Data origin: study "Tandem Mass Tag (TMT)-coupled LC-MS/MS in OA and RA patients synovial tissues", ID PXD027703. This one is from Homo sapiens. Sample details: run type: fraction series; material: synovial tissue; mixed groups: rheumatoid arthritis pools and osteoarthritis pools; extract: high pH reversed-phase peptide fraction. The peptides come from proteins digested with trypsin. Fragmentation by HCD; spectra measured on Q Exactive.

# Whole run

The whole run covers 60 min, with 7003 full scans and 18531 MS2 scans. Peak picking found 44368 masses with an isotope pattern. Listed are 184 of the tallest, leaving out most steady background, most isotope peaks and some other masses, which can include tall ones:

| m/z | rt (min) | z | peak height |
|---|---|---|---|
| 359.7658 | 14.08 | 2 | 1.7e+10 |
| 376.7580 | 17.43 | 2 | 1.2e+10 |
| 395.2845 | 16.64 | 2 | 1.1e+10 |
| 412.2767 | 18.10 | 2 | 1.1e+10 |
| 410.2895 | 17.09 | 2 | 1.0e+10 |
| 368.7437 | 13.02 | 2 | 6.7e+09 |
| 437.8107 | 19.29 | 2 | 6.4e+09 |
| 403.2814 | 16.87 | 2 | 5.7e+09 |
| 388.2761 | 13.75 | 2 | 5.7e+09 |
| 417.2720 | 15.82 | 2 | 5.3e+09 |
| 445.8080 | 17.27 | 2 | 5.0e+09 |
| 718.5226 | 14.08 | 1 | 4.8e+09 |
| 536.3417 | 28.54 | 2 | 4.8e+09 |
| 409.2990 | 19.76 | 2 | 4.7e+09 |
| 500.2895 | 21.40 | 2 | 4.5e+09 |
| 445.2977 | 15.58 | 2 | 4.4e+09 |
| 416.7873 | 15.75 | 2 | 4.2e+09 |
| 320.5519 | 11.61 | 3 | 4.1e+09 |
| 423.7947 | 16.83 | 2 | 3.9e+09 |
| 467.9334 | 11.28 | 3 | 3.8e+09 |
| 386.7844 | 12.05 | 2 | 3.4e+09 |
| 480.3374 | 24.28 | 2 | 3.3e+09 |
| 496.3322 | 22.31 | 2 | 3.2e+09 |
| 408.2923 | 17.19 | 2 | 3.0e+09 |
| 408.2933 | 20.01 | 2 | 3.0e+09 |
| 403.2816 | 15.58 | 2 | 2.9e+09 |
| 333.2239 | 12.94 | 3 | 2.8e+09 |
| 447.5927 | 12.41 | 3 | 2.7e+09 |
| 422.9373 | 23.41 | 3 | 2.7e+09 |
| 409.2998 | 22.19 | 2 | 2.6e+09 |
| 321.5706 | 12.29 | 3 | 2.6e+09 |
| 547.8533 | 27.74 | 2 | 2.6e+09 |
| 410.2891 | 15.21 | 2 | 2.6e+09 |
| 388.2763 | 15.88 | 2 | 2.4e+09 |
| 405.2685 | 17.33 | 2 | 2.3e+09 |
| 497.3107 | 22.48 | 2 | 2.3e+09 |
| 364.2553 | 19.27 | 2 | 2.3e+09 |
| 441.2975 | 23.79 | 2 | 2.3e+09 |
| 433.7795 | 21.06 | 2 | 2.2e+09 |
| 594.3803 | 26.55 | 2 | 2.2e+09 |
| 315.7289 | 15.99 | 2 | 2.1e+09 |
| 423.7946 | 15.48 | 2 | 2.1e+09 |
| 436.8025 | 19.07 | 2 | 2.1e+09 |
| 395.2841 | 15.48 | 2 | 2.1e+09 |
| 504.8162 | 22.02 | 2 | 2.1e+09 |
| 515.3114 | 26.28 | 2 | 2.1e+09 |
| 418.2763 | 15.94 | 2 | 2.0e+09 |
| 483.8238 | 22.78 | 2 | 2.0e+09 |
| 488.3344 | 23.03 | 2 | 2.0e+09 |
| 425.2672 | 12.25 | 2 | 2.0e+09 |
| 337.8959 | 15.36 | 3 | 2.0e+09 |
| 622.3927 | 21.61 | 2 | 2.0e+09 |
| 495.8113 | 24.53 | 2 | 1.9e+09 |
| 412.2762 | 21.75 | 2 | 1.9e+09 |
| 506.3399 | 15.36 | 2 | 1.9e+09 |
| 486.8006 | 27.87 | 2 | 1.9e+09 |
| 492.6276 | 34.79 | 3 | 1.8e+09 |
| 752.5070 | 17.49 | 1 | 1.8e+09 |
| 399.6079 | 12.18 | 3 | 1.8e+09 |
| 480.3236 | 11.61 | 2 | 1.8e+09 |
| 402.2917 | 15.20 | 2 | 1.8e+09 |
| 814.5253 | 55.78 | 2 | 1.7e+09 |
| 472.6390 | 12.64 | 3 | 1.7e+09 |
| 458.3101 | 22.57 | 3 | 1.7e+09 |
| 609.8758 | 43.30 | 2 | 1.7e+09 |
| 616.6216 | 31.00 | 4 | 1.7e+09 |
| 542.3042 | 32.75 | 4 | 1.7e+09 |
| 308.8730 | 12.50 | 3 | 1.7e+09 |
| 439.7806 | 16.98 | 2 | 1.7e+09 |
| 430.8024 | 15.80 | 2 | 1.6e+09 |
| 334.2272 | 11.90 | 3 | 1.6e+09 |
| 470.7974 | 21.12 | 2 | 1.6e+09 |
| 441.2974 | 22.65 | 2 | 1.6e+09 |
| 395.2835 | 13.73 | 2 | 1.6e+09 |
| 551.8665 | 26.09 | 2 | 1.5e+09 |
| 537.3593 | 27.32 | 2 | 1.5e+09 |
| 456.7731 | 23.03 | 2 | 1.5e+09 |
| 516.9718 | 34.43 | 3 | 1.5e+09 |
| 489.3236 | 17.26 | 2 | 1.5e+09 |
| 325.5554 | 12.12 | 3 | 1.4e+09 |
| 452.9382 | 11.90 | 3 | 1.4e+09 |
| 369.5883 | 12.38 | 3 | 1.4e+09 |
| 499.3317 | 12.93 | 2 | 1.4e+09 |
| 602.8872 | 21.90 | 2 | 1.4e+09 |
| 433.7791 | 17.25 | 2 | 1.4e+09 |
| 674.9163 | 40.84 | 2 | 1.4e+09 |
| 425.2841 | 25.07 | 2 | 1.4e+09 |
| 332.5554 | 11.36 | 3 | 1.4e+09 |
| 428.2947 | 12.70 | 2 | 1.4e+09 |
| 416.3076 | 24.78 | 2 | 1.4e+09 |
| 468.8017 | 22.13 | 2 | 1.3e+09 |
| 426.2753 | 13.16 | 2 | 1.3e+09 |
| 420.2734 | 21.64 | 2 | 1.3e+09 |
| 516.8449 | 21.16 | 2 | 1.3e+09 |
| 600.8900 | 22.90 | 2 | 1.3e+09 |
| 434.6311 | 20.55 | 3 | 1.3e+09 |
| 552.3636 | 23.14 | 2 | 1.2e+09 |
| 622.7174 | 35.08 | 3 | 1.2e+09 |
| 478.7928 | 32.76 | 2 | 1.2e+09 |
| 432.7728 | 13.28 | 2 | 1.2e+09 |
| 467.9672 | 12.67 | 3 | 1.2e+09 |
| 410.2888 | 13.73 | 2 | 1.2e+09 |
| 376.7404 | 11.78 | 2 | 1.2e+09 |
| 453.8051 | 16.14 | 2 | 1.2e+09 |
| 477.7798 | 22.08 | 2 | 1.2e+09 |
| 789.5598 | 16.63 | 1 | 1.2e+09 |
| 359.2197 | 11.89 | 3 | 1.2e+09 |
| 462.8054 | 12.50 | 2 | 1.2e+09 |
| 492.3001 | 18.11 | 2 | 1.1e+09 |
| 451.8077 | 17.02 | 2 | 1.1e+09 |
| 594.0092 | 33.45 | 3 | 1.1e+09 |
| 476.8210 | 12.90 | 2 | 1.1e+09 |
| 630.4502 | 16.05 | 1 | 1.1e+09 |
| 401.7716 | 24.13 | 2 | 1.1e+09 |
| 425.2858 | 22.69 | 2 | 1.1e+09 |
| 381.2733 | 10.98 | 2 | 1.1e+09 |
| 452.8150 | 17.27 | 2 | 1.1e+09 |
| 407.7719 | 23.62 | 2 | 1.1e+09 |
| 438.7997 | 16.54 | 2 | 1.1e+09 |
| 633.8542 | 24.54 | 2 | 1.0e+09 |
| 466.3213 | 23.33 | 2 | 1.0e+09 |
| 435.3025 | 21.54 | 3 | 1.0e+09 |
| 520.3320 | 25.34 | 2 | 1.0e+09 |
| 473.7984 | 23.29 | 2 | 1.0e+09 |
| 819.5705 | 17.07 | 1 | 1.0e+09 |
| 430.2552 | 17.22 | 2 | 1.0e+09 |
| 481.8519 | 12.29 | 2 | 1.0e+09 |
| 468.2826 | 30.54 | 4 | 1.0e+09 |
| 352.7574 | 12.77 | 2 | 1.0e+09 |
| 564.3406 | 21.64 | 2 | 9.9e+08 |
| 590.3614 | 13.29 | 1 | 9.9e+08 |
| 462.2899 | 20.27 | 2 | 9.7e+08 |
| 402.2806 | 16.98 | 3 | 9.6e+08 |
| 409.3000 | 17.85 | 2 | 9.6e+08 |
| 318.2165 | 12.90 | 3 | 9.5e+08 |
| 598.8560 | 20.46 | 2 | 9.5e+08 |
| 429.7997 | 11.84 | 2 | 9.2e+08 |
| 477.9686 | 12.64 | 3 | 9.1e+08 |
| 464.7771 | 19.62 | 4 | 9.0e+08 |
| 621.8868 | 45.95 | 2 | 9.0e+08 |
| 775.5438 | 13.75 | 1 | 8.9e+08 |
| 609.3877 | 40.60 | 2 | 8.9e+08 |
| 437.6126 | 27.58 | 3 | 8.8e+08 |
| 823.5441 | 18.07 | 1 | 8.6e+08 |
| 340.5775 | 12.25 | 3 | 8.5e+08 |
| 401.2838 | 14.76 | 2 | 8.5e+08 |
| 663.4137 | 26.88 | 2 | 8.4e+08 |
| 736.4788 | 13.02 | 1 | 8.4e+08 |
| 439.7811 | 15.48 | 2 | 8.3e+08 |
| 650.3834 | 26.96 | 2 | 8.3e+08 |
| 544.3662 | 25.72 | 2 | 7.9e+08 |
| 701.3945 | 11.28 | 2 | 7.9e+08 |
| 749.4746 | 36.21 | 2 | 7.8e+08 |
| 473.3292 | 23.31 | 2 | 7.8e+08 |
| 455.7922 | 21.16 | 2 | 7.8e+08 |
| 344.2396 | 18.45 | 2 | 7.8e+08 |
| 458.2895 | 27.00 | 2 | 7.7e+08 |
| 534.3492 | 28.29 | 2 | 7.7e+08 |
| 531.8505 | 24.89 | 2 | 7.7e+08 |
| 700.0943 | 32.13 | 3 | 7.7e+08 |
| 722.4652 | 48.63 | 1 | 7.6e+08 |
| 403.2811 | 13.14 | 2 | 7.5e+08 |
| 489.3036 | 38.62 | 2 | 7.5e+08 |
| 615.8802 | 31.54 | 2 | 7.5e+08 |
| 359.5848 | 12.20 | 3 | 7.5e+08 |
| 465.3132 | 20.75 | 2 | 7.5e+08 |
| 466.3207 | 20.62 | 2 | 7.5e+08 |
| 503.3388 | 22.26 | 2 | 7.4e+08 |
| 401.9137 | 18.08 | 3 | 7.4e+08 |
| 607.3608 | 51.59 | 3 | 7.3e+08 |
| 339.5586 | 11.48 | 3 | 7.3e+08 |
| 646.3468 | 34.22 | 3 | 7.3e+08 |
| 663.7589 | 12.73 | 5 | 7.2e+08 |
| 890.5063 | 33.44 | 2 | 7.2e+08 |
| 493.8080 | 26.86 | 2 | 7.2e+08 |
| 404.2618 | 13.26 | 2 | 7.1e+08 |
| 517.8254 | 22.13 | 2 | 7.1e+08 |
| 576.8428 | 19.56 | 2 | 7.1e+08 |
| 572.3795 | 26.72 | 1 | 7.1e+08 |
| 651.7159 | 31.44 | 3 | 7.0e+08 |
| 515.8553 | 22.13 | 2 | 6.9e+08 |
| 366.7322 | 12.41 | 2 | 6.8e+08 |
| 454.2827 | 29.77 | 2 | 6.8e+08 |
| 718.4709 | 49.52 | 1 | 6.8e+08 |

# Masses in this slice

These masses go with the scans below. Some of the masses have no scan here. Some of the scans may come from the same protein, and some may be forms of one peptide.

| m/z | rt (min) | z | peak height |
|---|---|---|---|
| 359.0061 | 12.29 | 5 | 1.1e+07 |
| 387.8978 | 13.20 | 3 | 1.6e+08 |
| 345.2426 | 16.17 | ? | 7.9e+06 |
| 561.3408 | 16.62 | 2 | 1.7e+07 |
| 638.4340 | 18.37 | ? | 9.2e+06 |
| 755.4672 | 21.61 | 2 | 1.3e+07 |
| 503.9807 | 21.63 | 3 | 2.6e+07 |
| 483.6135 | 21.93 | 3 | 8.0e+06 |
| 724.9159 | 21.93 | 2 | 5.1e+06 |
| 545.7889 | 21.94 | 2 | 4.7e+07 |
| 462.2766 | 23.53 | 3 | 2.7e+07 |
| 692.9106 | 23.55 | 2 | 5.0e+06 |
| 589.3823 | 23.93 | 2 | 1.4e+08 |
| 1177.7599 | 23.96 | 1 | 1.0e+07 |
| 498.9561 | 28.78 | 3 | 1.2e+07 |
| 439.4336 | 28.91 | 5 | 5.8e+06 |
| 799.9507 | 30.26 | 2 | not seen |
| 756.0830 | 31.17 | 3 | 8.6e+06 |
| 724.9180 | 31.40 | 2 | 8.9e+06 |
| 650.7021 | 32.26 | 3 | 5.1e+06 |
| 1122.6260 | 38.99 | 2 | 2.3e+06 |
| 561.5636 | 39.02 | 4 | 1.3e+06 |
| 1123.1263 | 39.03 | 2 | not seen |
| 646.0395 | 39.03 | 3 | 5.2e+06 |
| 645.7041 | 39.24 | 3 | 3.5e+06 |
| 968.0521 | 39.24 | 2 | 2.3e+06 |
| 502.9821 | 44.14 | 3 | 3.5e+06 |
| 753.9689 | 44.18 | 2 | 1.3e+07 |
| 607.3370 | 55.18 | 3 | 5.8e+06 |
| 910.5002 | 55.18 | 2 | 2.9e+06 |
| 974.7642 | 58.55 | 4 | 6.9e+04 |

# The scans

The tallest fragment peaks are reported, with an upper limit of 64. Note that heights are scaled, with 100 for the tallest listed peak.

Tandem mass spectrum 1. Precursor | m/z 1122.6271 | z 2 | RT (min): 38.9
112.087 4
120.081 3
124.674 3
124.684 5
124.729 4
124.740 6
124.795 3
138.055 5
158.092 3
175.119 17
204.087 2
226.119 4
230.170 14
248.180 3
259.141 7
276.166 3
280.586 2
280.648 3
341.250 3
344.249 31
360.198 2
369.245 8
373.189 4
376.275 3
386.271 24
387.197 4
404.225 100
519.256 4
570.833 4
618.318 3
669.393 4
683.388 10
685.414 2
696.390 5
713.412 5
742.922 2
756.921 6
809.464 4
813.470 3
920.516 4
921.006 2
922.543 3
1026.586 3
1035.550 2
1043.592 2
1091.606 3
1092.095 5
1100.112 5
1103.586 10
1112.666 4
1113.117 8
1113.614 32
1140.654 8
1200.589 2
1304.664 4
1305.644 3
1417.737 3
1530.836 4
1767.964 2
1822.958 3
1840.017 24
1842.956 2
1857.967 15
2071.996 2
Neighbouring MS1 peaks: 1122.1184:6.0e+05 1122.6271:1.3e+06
Possible sequences:
#1 [TMT6plex]-RPTELLSNPQFIVDGATR with an M+1 precursor 0.99
Protein: Calpain-1 catalytic subunit (CAPN1, P07384)
Annotated peaks:
175.119: y1
276.166: y2
404.225: y4
519.256: y5
618.318: y6
1103.586: y10
1304.664: y12
1417.737: y13
1530.836: y14
1857.967: y17
386.271: b1
713.412: b4
1140.654: b8
683.388: b10(2+)
756.921: b11(2+)
813.470: b12(2+)
1840.017: b14
920.516: b14(2+)
158.092: y1-NH3
259.141: y2-NH3
387.197: y4-NH3
1200.589: y11-NH3
696.390: b4-NH3
809.464: b5-NH3
922.543: b6-NH3
1112.666: a8
1113.117: p-H2O(2+)
1113.614: p-NH3(2+)
226.119: PQ internal
373.189: PQF internal
112.087: imm. R-NH3
120.081: imm. F
230.170: intact tag

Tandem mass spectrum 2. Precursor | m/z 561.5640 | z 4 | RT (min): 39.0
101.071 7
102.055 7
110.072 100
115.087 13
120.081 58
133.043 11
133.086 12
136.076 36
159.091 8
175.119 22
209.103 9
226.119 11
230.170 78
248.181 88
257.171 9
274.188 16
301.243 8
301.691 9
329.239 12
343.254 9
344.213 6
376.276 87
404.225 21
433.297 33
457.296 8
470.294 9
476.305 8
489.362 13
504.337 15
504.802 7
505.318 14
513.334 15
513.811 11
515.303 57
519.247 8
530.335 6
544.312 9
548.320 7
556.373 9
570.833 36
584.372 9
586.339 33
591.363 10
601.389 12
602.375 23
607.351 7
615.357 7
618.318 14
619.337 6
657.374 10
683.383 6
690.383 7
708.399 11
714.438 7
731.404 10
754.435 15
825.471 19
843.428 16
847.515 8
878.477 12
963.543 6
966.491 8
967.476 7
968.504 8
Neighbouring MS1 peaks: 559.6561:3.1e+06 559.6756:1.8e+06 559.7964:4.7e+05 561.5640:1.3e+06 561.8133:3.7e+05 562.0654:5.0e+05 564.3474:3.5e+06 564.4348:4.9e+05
Possible sequences:
#1 [TMT6plex]-RPTELLSNPQFIVDGATR 0.99
Protein: Calpain-1 catalytic subunit (CAPN1, P07384)
Annotated peaks:
175.119: y1
404.225: y4
519.247: y5
618.318: y6
731.404: y7
878.477: y8
584.372: b3
470.294: b6(2+)
513.811: b7(2+)
570.833: b8(2+)
683.383: b10(2+)
504.802: b7-H2O(2+)
556.373: a3
101.071: imm. Q
102.055: imm. E
120.081: imm. F
230.170: intact tag

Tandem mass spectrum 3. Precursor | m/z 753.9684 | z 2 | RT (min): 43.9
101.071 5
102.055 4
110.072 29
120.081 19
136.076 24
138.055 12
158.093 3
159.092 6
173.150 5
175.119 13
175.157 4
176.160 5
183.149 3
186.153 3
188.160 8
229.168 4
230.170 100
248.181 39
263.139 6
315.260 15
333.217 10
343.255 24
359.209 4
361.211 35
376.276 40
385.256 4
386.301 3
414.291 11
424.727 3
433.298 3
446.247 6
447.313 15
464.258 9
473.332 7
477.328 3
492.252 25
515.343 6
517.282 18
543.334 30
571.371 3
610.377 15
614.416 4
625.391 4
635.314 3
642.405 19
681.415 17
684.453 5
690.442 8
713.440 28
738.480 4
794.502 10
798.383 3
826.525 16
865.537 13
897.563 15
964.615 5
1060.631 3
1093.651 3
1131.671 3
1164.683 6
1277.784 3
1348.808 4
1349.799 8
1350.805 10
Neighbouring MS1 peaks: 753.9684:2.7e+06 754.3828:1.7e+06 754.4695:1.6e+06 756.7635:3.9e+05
Possible sequences:
#1 [TMT6plex]-LAEVALAYAK[TMT6plex] 0.99
Protein: Delta-aminolevulinic acid dehydratase (ALAD, P13716)
Annotated peaks:
376.276: y1
447.313: y2
610.377: y3
681.415: y4
794.502: y5
865.537: y6
964.615: y7
1093.651: y8
1164.683: y9
343.255: b1
414.291: b2
543.334: b3
642.405: b4
713.440: b5
826.525: b6
897.563: b7
1060.631: b8
1131.671: b9
315.260: a1
386.301: a2
515.343: a3
102.055: imm. E
136.076: imm. Y
230.170: intact tag

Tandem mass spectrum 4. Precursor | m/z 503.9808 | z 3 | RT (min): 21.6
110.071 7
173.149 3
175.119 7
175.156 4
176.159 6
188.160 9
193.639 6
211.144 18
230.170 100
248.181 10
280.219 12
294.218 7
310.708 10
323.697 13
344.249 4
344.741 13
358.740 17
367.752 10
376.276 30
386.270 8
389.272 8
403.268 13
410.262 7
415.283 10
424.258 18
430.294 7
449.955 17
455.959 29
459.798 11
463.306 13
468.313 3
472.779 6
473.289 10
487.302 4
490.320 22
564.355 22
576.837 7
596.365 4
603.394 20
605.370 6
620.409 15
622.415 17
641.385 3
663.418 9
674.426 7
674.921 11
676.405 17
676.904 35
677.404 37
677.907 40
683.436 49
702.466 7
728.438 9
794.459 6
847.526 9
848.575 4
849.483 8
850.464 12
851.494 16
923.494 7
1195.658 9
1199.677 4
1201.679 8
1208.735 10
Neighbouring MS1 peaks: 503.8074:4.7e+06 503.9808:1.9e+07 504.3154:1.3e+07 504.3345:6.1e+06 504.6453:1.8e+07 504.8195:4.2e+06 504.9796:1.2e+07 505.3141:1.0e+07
Possible sequences:
#1 [TMT6plex]-K[TMT6plex]EMVTSK[TMT6plex] 0.99
Protein: EH domain-containing protein 4 (EHD4, Q9H223)
Annotated peaks:
376.276: y1
463.306: y2
564.355: y3
663.418: y4
794.459: y5
923.494: y6
294.218: b1(2+)
358.740: b2(2+)
847.526: b3
424.258: b3(2+)
323.697: y4-NH3(2+)
230.170: intact tag

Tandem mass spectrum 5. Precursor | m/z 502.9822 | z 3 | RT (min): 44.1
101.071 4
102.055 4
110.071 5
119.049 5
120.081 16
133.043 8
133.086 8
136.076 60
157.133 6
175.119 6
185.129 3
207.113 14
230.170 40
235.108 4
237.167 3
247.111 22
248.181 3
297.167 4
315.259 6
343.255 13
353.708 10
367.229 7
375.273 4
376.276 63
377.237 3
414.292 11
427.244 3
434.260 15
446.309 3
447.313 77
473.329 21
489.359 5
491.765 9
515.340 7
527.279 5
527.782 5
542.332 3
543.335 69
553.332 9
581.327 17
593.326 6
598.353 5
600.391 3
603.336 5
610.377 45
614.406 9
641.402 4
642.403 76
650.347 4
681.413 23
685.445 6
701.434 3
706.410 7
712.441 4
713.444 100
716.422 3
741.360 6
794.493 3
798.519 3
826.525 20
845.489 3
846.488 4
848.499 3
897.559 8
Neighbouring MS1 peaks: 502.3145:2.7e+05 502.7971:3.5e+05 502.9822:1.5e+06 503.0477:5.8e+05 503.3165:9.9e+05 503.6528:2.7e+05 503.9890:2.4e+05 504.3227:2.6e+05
The same neutral mass as scan 3, at another charge and at about the same time. The peaks in common include scan 3's b5, b6, b7, y1, y2, y3, y4 and y5.
Possible sequences:
#1 [TMT6plex]-LAEVALAYAK[TMT6plex] 0.99
Protein: Delta-aminolevulinic acid dehydratase (ALAD, P13716)
Annotated peaks:
376.276: y1
447.313: y2
610.377: y3
681.413: y4
794.493: y5
343.255: b1
414.292: b2
543.335: b3
642.403: b4
713.444: b5
826.525: b6
897.559: b7
315.259: a1
515.340: a3
614.406: a4
685.445: a5
157.133: AL-CO internal
185.129: AL internal
207.113: AY-CO internal
235.108: AY internal
102.055: imm. E
136.076: imm. Y
230.170: intact tag

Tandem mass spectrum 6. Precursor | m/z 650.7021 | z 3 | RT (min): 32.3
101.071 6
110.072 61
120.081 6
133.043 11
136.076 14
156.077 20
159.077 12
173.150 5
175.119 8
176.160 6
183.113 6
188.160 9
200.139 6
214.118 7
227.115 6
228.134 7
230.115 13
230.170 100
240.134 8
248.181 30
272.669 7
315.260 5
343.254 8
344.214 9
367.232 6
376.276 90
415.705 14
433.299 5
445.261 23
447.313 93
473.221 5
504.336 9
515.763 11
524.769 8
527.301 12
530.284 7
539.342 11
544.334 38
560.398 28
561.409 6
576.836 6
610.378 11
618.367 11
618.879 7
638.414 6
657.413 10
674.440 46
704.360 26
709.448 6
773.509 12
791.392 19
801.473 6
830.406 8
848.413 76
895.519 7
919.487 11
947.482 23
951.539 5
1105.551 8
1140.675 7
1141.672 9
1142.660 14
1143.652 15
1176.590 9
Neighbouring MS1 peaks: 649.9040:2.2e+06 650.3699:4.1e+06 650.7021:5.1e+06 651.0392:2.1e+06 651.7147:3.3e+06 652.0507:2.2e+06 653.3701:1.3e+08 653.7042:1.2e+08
Possible sequences:
#1 [TMT6plex]-NTVC[Carbamidomethyl]SGVTGAVNLAK[TMT6plex] with an M+1 precursor 0.99
Protein: Perilipin-4 (PLIN4, Q96Q06)
Annotated peaks:
376.276: y1
447.313: y2
560.398: y3
674.440: y4
773.509: y5
344.214: b1
445.261: b2
544.334: b3
704.360: b4
791.392: b5
848.413: b6
947.482: b7
1105.551: b9
1176.590: b10
657.413: y4-NH3
1141.672: y10-NH3
527.301: b3-NH3
830.406: b6-H2O
919.487: a7
159.077: TG internal
200.139: NL-CO internal
214.118: VN internal
228.134: NL internal
230.115: TGA internal
133.043: imm. C(cam)
230.170: intact tag

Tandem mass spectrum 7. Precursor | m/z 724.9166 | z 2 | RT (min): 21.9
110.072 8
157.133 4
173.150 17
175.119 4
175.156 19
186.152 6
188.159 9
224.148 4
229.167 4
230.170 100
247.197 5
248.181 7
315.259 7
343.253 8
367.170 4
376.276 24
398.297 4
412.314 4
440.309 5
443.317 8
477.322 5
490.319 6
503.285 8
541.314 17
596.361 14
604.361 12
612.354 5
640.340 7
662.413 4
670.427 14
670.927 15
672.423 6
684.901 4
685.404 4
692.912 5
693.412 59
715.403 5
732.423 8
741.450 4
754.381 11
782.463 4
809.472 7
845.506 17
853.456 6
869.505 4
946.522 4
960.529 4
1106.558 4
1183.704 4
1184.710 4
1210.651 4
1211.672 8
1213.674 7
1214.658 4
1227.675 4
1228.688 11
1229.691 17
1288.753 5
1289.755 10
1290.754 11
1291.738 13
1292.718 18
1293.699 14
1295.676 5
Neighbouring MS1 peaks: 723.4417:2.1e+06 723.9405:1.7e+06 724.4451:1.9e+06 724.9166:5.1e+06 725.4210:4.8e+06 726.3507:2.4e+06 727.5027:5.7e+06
Possible sequences:
#1 [TMT6plex]-LC[Carbamidomethyl]HNVGYK[TMT6plex] 0.90
Protein: Secreted frizzled-related protein 1 (SFRP1, Q8N474)
Annotated peaks:
376.276: y1
596.361: y3
809.472: y5
946.522: y6
1106.558: y7
343.253: b1
503.285: b2
640.340: b3
754.381: b4
853.456: b5
315.259: a1
612.354: a3
110.072: imm. H
230.170: intact tag

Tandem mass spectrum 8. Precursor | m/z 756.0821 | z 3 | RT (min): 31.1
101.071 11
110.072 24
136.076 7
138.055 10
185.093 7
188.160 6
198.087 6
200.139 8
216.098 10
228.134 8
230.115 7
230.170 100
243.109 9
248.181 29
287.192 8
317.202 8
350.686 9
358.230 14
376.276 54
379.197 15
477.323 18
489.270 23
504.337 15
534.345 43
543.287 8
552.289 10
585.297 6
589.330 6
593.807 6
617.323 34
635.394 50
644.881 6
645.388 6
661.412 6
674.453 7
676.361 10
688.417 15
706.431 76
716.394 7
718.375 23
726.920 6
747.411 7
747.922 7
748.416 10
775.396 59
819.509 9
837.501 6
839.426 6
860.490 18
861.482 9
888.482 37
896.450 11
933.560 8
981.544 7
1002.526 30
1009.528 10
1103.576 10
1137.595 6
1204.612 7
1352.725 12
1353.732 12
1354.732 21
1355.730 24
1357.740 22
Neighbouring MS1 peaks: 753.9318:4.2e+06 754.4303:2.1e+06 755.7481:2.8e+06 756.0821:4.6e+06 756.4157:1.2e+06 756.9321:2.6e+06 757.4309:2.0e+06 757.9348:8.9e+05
Possible sequences:
#1 [TMT6plex]-GAMQTGLNTTQNIATGTK[TMT6plex] with an M+1 precursor 0.99
Protein: Perilipin-4 (PLIN4, Q96Q06)
Annotated peaks:
376.276: y1
477.323: y2
534.345: y3
635.394: y4
706.431: y5
819.509: y6
933.560: y7
287.192: b1
358.230: b2
489.270: b3
617.323: b4
718.375: b5
775.396: b6
888.482: b7
1002.526: b8
1103.576: b9
1204.612: b10
688.417: y5-H2O
589.330: a4
860.490: a7
198.087: NT-H2O internal
200.139: LN-CO internal
216.098: NT internal
228.134: LN internal
230.115: QT internal
243.109: QN internal
101.071: imm. Q
230.170: intact tag

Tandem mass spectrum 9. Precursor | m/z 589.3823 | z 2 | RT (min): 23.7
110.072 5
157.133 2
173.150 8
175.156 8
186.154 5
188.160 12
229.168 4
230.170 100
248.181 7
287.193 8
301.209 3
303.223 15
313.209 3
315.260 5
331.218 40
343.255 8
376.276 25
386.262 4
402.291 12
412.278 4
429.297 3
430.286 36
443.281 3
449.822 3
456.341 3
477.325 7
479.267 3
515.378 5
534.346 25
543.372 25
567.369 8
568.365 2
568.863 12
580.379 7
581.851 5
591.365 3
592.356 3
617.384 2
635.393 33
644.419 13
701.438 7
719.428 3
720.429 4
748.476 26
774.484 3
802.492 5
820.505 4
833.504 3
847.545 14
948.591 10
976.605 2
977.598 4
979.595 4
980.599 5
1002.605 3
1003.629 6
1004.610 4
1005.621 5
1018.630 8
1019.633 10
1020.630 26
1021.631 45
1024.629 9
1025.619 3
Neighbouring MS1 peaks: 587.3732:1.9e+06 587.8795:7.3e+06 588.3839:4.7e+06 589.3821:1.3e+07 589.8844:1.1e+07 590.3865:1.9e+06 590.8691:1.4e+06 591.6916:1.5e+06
Possible sequences:
#1 [TMT6plex]-TVLTGTK[TMT6plex] 0.99
Protein: Perilipin-4 (PLIN4, Q96Q06)
Annotated peaks:
376.276: y1
477.325: y2
534.346: y3
635.393: y4
748.476: y5
847.545: y6
331.218: b1
430.286: b2
543.372: b3
644.419: b4
701.438: b5
802.492: b6
617.384: y4-H2O
412.278: b2-H2O
303.223: a1
402.291: a2
515.378: a3
580.379: p-H2O(2+)
230.170: intact tag

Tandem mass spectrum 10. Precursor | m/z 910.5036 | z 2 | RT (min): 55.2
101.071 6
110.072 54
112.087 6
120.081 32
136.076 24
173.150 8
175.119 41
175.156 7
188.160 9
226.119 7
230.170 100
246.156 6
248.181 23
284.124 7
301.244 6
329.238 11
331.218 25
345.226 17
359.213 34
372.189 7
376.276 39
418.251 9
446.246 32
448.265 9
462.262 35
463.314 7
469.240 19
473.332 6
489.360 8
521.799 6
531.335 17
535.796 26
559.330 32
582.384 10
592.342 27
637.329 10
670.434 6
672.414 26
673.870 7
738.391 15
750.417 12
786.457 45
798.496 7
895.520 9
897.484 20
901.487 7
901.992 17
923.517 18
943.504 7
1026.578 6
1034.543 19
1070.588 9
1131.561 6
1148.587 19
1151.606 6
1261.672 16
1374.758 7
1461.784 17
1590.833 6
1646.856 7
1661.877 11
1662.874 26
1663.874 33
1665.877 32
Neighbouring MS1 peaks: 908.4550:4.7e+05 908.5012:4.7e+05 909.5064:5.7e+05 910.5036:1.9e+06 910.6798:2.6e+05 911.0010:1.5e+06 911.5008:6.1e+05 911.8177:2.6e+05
Possible sequences:
#1 [TMT6plex]-ESLLNHFLYEVAR 0.99
Protein: Afamin (AFM, P43652)
Annotated peaks:
175.119: y1
246.156: y2
345.226: y3
637.329: y5
750.417: y6
897.484: y7
1034.543: y8
1148.587: y9
1261.672: y10
1374.758: y11
1461.784: y12
359.213: b1
446.246: b2
559.330: b3
672.414: b4
786.457: b5
923.517: b6
462.262: b6(2+)
1070.588: b7
535.796: b7(2+)
592.342: b8(2+)
673.870: b9(2+)
738.391: b10(2+)
1131.561: y9-NH3
331.218: a1
418.251: a2
531.335: a3
895.520: a6
901.487: p-H2O(2+)
901.992: p-NH3(2+)
110.072: imm. H
112.087: imm. R-NH3
120.081: imm. F
136.076: imm. Y
230.170: intact tag

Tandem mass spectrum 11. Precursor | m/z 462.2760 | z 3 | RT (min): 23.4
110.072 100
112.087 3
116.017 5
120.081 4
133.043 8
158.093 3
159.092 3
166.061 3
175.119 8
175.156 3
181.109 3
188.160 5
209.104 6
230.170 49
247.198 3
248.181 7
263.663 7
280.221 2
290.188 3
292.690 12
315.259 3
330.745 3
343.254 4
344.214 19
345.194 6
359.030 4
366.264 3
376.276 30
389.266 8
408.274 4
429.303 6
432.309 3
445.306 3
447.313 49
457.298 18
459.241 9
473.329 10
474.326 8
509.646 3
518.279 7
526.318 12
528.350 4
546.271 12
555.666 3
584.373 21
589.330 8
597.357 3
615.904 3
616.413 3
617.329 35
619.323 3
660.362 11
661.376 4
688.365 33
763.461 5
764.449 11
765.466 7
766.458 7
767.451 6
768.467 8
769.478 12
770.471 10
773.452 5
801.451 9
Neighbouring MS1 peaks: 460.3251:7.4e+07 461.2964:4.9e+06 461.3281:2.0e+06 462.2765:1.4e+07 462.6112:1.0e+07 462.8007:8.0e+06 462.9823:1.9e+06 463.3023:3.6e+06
Possible sequences:
#1 [TMT6plex]-NLC[Carbamidomethyl]AIHAK[TMT6plex] 0.99
Protein: Histone H3.3 (H3-3A, P84243) (or a close relative)
Annotated peaks:
376.276: y1
447.313: y2
584.373: y3
292.690: y3(2+)
344.214: b1
457.298: b2
617.329: b3
688.365: b4
801.451: b5
429.303: a2
589.330: a3
773.452: a5
181.109: HA-CO internal
209.104: HA internal
110.072: imm. H
133.043: imm. C(cam)
230.170: intact tag

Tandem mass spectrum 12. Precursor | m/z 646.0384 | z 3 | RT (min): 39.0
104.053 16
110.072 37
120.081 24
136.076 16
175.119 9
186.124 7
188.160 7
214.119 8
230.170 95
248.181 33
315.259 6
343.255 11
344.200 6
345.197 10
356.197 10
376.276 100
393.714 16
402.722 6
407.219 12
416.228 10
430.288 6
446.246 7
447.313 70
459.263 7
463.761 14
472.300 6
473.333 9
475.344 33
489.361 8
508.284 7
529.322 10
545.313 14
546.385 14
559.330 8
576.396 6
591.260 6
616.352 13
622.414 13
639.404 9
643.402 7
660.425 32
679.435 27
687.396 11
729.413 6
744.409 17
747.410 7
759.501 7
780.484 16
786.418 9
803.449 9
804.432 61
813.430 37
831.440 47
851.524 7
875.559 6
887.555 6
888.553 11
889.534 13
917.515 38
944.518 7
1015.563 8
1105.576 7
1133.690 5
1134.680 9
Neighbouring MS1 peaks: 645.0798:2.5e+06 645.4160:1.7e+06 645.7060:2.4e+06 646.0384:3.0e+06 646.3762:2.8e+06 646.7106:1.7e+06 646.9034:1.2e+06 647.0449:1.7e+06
Possible sequences:
#1 [TMT6plex]-DTVTTGLMGAVNVAK[TMT6plex] with an M+1 precursor 0.99
Protein: Perilipin-4 (PLIN4, Q96Q06)
Annotated peaks:
376.276: y1
447.313: y2
546.385: y3
660.425: y4
759.501: y5
887.555: y7
345.197: b1
446.246: b2
545.313: b3
747.410: b5
804.432: b6
917.515: b7
1105.576: b9
430.288: y2-NH3
643.402: y4-NH3
687.396: y12-NH3(2+)
786.418: b6-H2O
104.053: imm. M
230.170: intact tag
888.553: y7+i

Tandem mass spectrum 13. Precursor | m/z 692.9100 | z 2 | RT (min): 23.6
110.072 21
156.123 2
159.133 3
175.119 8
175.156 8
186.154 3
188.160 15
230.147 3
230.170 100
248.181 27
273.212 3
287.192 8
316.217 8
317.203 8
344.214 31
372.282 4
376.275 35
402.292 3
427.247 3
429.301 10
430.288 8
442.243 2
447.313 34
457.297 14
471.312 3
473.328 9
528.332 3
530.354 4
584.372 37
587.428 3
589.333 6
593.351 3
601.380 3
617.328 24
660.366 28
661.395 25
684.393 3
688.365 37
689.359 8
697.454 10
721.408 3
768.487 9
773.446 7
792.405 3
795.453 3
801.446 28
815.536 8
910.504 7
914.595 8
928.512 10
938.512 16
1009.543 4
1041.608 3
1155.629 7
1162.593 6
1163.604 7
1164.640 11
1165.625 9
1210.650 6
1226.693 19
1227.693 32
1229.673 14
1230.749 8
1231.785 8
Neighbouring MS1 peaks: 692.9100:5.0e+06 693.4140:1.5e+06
Same neutral mass as scan 11, at another charge and at about the same time. Recurring here: that scan's b1, b2, b3, b4, b5, y1, y2 and y3.
Possible sequences:
#1 [TMT6plex]-NLC[Carbamidomethyl]AIHAK[TMT6plex] 0.99
Protein: Histone H3.3 (H3-3A, P84243) (or a close relative)
Annotated peaks:
376.275: y1
447.313: y2
584.372: y3
697.454: y4
768.487: y5
1041.608: y7
344.214: b1
457.297: b2
617.328: b3
688.365: b4
801.446: b5
938.512: b6
1009.543: b7
430.288: y2-NH3
316.217: a1
429.301: a2
589.333: a3
660.366: a4
684.393: p-NH3(2+)
110.072: imm. H
230.170: intact tag

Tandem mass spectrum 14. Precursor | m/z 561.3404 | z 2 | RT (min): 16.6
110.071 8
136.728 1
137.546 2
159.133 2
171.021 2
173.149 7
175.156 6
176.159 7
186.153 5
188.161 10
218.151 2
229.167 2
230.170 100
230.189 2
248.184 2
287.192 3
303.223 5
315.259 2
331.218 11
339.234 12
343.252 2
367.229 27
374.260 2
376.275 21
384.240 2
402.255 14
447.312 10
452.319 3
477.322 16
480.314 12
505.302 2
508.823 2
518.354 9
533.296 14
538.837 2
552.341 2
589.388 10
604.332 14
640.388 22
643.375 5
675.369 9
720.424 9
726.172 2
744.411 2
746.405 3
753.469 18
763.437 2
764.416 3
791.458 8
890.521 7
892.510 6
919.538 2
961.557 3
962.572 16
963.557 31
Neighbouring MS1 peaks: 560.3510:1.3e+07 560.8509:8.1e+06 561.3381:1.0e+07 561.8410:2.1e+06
Possible sequences:
#1 [TMT6plex]-TAMAAAK[TMT6plex] 0.99
Protein: Large ribosomal subunit protein eL24 (RPL24, P83731)
Annotated peaks:
376.275: y1
447.312: y2
518.354: y3
589.388: y4
720.424: y5
791.458: y6
331.218: b1
402.255: b2
533.296: b3
604.332: b4
675.369: b5
746.405: b6
384.240: b2-H2O
303.223: a1
374.260: a2
505.302: a3
552.341: p-H2O(2+)
230.170: intact tag

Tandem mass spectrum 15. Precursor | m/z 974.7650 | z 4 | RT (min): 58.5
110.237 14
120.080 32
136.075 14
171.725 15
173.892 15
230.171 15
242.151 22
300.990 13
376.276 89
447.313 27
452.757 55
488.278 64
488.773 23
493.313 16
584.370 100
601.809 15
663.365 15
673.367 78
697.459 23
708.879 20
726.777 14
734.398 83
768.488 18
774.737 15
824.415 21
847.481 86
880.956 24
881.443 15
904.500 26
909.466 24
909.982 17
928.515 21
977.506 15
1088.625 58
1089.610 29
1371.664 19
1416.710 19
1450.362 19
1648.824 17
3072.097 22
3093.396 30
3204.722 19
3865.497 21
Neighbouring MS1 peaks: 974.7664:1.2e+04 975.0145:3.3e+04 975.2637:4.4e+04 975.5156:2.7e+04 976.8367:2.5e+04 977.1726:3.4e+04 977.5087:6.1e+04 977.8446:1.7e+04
Compared with scan 11, this peptide measures about 2511.22 Da heavier. The peaks in common include scan 11's y1, y2 and y3.
Possible sequences:
#1 [TMT6plex]-FQSAAIGALQEASEAYLVGLFEDTNLC[Carbamidomethyl]AIHAK[TMT6plex] 0.90
Protein: Histone H3.3 (H3-3A, P84243)
Annotated peaks:
376.276: y1
447.313: y2
584.370: y3
697.459: y4
768.488: y5
928.515: y6
824.415: y12(2+)
880.956: y13(2+)
909.466: y14(2+)
663.365: b4
734.398: b5
847.481: b6
904.500: b7
1088.625: b9
242.151: LQ internal
120.080: imm. F
136.075: imm. Y
230.171: intact tag

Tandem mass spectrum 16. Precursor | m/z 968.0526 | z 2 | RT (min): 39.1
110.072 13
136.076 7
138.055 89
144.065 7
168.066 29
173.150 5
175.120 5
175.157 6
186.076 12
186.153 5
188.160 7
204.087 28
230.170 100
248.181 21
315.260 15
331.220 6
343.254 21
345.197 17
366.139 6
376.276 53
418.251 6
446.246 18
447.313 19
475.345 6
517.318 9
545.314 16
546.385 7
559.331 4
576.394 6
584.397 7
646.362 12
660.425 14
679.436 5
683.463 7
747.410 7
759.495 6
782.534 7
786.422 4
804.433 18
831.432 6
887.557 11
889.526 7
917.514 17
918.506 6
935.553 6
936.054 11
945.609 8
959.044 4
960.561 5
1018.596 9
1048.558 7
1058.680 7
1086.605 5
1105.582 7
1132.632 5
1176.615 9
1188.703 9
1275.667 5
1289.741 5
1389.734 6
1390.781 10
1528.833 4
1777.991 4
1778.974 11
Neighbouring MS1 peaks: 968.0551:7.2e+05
Possible sequences:
#1 [TMT6plex]-DTVTTGLMGAVNVAK[TMT6plex] 0.99
Protein: Perilipin-4 (PLIN4, Q96Q06)
Annotated peaks:
376.276: y1
447.313: y2
546.385: y3
660.425: y4
759.495: y5
887.557: y7
1018.596: y8
1188.703: y10
1289.741: y11
1390.781: y12
345.197: b1
446.246: b2
545.314: b3
646.362: b4
747.410: b5
804.433: b6
917.514: b7
1048.558: b8
1105.582: b9
1176.615: b10
1389.734: b12
786.422: b6-H2O
418.251: a2
517.318: a3
889.526: a7
959.044: p-H2O(2+)
230.170: intact tag

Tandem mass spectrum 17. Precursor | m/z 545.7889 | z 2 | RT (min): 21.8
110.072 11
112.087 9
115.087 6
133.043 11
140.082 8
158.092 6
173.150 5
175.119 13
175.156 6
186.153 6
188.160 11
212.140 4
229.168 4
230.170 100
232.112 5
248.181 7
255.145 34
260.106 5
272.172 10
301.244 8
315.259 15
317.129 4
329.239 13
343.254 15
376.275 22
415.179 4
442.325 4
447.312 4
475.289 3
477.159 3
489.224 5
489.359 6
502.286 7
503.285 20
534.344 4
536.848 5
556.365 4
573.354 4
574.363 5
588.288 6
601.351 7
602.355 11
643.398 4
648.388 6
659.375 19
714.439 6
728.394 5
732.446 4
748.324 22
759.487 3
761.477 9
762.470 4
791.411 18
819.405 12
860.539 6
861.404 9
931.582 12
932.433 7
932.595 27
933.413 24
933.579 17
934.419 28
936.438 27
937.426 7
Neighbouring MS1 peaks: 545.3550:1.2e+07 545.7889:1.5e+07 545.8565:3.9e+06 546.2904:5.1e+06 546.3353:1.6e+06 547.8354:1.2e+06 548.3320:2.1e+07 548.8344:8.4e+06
Possible sequences:
#1 [TMT6plex]-IC[Carbamidomethyl]VGC[Carbamidomethyl]PR 0.99
Protein: Kininogen-1 (KNG1, P01042)
Annotated peaks:
175.119: y1
272.172: y2
489.224: y4
588.288: y5
748.324: y6
343.254: b1
503.285: b2
602.355: b3
659.375: b4
819.405: b5
158.092: y1-NH3
255.145: y2-NH3
415.179: y3-NH3
315.259: a1
475.289: a2
574.363: a3
791.411: a5
317.129: C[Carbamidomethyl]VG internal
477.159: C[Carbamidomethyl]VGC[Carbamidomethyl] internal
112.087: imm. R-NH3
133.043: imm. C(cam)
230.170: intact tag

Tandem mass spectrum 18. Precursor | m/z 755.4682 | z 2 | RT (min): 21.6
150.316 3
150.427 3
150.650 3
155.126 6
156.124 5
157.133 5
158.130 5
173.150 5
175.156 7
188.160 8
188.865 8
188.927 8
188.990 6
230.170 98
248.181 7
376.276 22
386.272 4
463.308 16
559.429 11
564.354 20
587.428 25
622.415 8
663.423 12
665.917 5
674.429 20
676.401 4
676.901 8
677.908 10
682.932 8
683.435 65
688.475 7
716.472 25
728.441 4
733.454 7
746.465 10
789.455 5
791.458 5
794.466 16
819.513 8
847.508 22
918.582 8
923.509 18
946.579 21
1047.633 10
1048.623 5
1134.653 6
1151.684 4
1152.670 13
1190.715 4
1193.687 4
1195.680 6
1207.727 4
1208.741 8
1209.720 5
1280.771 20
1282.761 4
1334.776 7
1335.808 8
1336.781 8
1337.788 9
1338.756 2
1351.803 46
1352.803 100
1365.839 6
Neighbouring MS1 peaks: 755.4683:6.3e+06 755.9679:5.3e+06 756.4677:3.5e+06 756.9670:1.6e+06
Same neutral mass as scan 4, at another charge and at about the same time. Shared peaks include scan 4's b3, y1, y2, y3, y4, y5 and y6.
Possible sequences:
#1 [TMT6plex]-K[TMT6plex]EMVTSK[TMT6plex] 0.99
Protein: EH domain-containing protein 4 (EHD4, Q9H223)
Annotated peaks:
376.276: y1
463.308: y2
564.354: y3
663.423: y4
794.466: y5
923.509: y6
587.428: b1
716.472: b2
847.508: b3
946.579: b4
1047.633: b5
1134.653: b6
559.429: a1
688.475: a2
819.513: a3
918.582: a4
746.465: p-H2O(2+)
230.170: intact tag

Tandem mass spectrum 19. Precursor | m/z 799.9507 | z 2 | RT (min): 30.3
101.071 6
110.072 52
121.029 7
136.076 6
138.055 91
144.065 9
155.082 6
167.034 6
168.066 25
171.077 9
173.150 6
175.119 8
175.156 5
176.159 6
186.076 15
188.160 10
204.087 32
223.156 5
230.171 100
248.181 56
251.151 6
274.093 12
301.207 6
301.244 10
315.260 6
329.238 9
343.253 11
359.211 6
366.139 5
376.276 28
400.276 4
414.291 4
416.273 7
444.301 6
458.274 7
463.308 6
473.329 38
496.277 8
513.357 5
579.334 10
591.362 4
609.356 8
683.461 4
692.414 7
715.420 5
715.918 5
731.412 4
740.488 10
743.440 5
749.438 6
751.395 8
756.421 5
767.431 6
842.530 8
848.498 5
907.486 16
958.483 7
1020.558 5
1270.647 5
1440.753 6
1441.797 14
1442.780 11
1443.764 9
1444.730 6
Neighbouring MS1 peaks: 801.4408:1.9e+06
Possible sequences:
#1 [TMT6plex]-VSYIGVC[Carbamidomethyl]QSK[TMT6plex] 0.99
Protein: OCIA domain-containing protein 2 (OCIAD2, Q56VL3)
Annotated peaks:
376.276: y1
463.308: y2
591.362: y3
751.395: y4
907.486: y6
1020.558: y7
1270.647: y9
329.238: b1
416.273: b2
579.334: b3
692.414: b4
749.438: b5
848.498: b6
301.244: a1
101.071: imm. Q
136.076: imm. Y
230.171: intact tag

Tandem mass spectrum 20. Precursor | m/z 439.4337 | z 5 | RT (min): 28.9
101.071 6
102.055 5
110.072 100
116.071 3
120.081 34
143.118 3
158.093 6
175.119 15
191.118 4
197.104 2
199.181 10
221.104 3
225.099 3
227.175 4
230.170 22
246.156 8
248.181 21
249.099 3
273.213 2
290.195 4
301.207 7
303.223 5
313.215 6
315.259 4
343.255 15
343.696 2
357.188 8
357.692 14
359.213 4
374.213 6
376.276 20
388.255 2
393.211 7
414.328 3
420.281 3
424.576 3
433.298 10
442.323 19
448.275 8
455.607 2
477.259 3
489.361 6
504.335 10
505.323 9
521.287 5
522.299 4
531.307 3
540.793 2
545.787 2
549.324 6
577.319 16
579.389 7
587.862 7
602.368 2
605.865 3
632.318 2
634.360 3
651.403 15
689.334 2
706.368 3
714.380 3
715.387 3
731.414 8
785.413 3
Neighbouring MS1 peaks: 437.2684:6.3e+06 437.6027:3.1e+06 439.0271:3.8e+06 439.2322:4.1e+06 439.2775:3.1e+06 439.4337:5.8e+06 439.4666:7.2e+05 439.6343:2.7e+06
Possible sequences:
#1 [TMT6plex]-AFEHAVSHLQHGQFQAR with an M+1 precursor 0.99
Protein: Perilipin-4 (PLIN4, Q96Q06)
Annotated peaks:
175.119: y1
246.156: y2
374.213: y3
521.287: y4
706.368: y6
301.207: b1
448.275: b2
577.319: b3
714.380: b4
357.692: b4(2+)
785.413: b5
393.211: b5(2+)
158.093: y1-NH3
357.188: y3-NH3
632.318: y5-NH3
689.334: y6-NH3
477.259: b7-H2O(2+)
545.787: b8-H2O(2+)
273.213: a1
420.281: a2
549.324: a3
197.104: SH-CO internal
225.099: SH internal
101.071: imm. Q
102.055: imm. E
110.072: imm. H
120.081: imm. F
230.170: intact tag
715.387: b4+i

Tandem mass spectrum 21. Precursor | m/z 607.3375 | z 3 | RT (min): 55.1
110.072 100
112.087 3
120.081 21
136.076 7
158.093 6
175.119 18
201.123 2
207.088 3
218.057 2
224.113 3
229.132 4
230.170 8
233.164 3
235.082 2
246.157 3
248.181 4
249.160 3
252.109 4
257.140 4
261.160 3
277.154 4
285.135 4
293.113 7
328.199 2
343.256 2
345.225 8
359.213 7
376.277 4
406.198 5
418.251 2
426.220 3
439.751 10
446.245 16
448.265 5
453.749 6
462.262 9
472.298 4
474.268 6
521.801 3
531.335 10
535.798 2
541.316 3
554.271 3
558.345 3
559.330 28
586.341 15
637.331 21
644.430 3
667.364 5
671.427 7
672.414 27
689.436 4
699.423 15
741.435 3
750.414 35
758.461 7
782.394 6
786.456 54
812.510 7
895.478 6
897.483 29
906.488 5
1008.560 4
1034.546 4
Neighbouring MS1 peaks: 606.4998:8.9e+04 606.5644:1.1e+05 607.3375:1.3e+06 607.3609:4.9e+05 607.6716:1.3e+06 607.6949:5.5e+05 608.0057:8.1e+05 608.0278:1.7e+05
The same neutral mass as scan 10, at another charge and at about the same time. The peaks in common include that scan's b7(2+), y1, y2, y3, y5, y6, y7 and y8.
Possible sequences:
#1 [TMT6plex]-ESLLNHFLYEVAR 0.99
Protein: Afamin (AFM, P43652)
Annotated peaks:
175.119: y1
246.157: y2
345.225: y3
474.268: y4
637.331: y5
750.414: y6
897.483: y7
1034.546: y8
359.213: b1
446.245: b2
559.330: b3
672.414: b4
786.456: b5
462.262: b6(2+)
535.798: b7(2+)
158.093: y1-NH3
229.132: y2-NH3
328.199: y3-NH3
541.316: b3-H2O
906.488: b6-NH3
453.749: b6-NH3(2+)
418.251: a2
531.335: a3
758.461: a5
201.123: SL internal
224.113: NH-CO internal
233.164: FL-CO internal
249.160: LY-CO internal
252.109: NH internal
257.140: HF-CO internal
261.160: FL internal
277.154: LY internal
285.135: HF internal
293.113: YE internal
406.198: LYE internal
110.072: imm. H
112.087: imm. R-NH3
120.081: imm. F
136.076: imm. Y
230.170: intact tag

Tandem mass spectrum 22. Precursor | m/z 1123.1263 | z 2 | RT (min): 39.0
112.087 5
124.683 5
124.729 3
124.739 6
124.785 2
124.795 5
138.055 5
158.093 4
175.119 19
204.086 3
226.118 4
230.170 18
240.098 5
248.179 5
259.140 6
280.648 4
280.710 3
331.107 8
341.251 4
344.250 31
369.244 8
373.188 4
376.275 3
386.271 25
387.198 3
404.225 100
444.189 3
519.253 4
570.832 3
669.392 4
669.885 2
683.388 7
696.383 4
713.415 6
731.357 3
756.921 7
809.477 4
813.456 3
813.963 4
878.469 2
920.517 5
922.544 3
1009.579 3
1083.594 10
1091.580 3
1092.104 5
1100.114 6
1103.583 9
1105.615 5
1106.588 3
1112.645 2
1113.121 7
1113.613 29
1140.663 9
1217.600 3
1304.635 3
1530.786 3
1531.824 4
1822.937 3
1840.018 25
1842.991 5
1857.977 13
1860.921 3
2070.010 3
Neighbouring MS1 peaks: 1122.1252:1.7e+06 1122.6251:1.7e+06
Possible sequences:
#1 [TMT6plex]-RPTELLSNPQFIVDGATR with an M+2 precursor 0.99
Protein: Calpain-1 catalytic subunit (CAPN1, P07384)
Annotated peaks:
175.119: y1
404.225: y4
519.253: y5
878.469: y8
1103.583: y10
1857.977: y17
386.271: b1
713.415: b4
1140.663: b8
683.388: b10(2+)
756.921: b11(2+)
1840.018: b14
920.517: b14(2+)
158.093: y1-NH3
259.140: y2-NH3
387.198: y4-NH3
696.383: b4-NH3
809.477: b5-NH3
1009.579: b7-NH3
1113.121: p-H2O(2+)
1113.613: p-NH3(2+)
226.118: PQ internal
373.188: PQF internal
112.087: imm. R-NH3
230.170: intact tag

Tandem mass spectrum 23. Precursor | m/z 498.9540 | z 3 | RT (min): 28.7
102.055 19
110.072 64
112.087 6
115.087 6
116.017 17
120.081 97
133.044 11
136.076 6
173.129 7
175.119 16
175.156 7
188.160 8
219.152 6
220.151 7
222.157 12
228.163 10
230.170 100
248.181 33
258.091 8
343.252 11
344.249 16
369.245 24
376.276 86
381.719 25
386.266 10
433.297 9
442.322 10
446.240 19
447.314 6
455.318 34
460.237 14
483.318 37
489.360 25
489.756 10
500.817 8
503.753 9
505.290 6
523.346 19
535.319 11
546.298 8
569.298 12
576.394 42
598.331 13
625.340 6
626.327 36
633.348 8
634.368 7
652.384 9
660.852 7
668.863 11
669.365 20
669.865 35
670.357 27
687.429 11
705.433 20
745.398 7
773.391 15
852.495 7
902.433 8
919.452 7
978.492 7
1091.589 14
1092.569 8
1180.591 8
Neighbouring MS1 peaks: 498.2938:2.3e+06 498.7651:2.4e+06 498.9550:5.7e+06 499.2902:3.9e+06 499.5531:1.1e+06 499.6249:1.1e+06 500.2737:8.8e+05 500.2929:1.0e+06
Possible sequences:
#1 [TMT6plex]-RPC[Carbamidomethyl]FESLK[TMT6plex] 0.99
Protein: Afamin (AFM, P43652)
Annotated peaks:
376.276: y1
489.360: y2
576.394: y3
705.433: y4
852.495: y5
386.266: b1
483.318: b2
919.452: b5
460.237: b5(2+)
503.753: b6(2+)
687.429: y4-H2O
1091.589: y7-H2O
1092.569: y7-NH3
546.298: y7-H2O(2+)
625.340: b3-H2O
626.327: b3-NH3
773.391: b4-NH3
902.433: b5-NH3
102.055: imm. E
112.087: imm. R-NH3
120.081: imm. F
133.044: imm. C(cam)
230.170: intact tag

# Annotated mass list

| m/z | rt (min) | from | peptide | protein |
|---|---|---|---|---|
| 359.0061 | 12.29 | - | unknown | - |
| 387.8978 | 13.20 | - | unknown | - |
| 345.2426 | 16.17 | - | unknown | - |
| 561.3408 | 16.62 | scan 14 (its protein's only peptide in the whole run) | [TMT6plex]-TAMAAAK[TMT6plex] | RPL24 (rests on one peptide) |
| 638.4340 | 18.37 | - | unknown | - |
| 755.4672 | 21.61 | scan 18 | [TMT6plex]-K[TMT6plex]EMVTSK[TMT6plex] | EHD4 |
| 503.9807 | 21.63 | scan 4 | [TMT6plex]-K[TMT6plex]EMVTSK[TMT6plex] | EHD4 |
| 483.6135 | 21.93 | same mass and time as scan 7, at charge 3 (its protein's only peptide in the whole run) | [TMT6plex]-LC[Carbamidomethyl]HNVGYK[TMT6plex] | SFRP1 (rests on one peptide) |
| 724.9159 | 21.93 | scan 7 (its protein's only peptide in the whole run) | [TMT6plex]-LC[Carbamidomethyl]HNVGYK[TMT6plex] | SFRP1 (rests on one peptide) |
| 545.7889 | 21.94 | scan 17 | [TMT6plex]-IC[Carbamidomethyl]VGC[Carbamidomethyl]PR | KNG1 |
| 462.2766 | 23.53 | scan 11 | [TMT6plex]-NLC[Carbamidomethyl]AIHAK[TMT6plex] | H3-3A (or a close relative) |
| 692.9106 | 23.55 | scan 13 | [TMT6plex]-NLC[Carbamidomethyl]AIHAK[TMT6plex] | H3-3A (or a close relative) |
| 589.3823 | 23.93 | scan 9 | [TMT6plex]-TVLTGTK[TMT6plex] | PLIN4 |
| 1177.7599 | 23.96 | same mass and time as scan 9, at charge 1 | [TMT6plex]-TVLTGTK[TMT6plex] | PLIN4 |
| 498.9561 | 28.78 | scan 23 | [TMT6plex]-RPC[Carbamidomethyl]FESLK[TMT6plex] | AFM |
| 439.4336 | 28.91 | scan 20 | [TMT6plex]-AFEHAVSHLQHGQFQAR with an M+1 precursor | PLIN4 |
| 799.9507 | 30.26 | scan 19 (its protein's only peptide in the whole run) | [TMT6plex]-VSYIGVC[Carbamidomethyl]QSK[TMT6plex] | OCIAD2 (rests on one peptide) |
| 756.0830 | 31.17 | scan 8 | [TMT6plex]-GAMQTGLNTTQNIATGTK[TMT6plex] with an M+1 precursor | PLIN4 |
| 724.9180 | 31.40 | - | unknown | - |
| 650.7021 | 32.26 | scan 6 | [TMT6plex]-NTVC[Carbamidomethyl]SGVTGAVNLAK[TMT6plex] with an M+1 precursor | PLIN4 |
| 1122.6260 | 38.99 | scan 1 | [TMT6plex]-RPTELLSNPQFIVDGATR with an M+1 precursor | CAPN1 |
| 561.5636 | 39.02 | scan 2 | [TMT6plex]-RPTELLSNPQFIVDGATR | CAPN1 |
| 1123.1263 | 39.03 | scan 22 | [TMT6plex]-RPTELLSNPQFIVDGATR with an M+2 precursor | CAPN1 |
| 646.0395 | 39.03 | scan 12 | [TMT6plex]-DTVTTGLMGAVNVAK[TMT6plex] with an M+1 precursor | PLIN4 |
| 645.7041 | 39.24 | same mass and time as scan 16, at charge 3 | [TMT6plex]-DTVTTGLMGAVNVAK[TMT6plex] | PLIN4 |
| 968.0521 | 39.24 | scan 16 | [TMT6plex]-DTVTTGLMGAVNVAK[TMT6plex] | PLIN4 |
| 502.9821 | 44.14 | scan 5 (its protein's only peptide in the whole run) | [TMT6plex]-LAEVALAYAK[TMT6plex] | ALAD (rests on one peptide) |
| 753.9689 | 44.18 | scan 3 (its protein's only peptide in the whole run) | [TMT6plex]-LAEVALAYAK[TMT6plex] | ALAD (rests on one peptide) |
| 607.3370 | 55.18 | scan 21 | [TMT6plex]-ESLLNHFLYEVAR | AFM |
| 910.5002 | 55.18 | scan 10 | [TMT6plex]-ESLLNHFLYEVAR | AFM |
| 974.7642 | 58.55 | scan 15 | [TMT6plex]-FQSAAIGALQEASEAYLVGLFEDTNLC[Carbamidomethyl]AIHAK[TMT6plex] | H3-3A |

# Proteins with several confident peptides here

- Scans 6, 8, 9, 12, 16 and 20: 5 peptides of Perilipin-4 (PLIN4, Q96Q06). These scans cover residues 196-202, 368-382, 416-433, 698-712 and 1206-1222 of its 1371 residues.
- Scans 10, 21 and 23: 2 peptides of Afamin (AFM, P43652). These scans cover residues 156-168 and 507-514 of its 599 residues.
- Scans 11, 13 and 15: 2 peptides of Histone H3.3 (H3-3A, P84243). These scans cover residues 85-116 of its 136 residues. 1 of the peptides could also come from a close relative.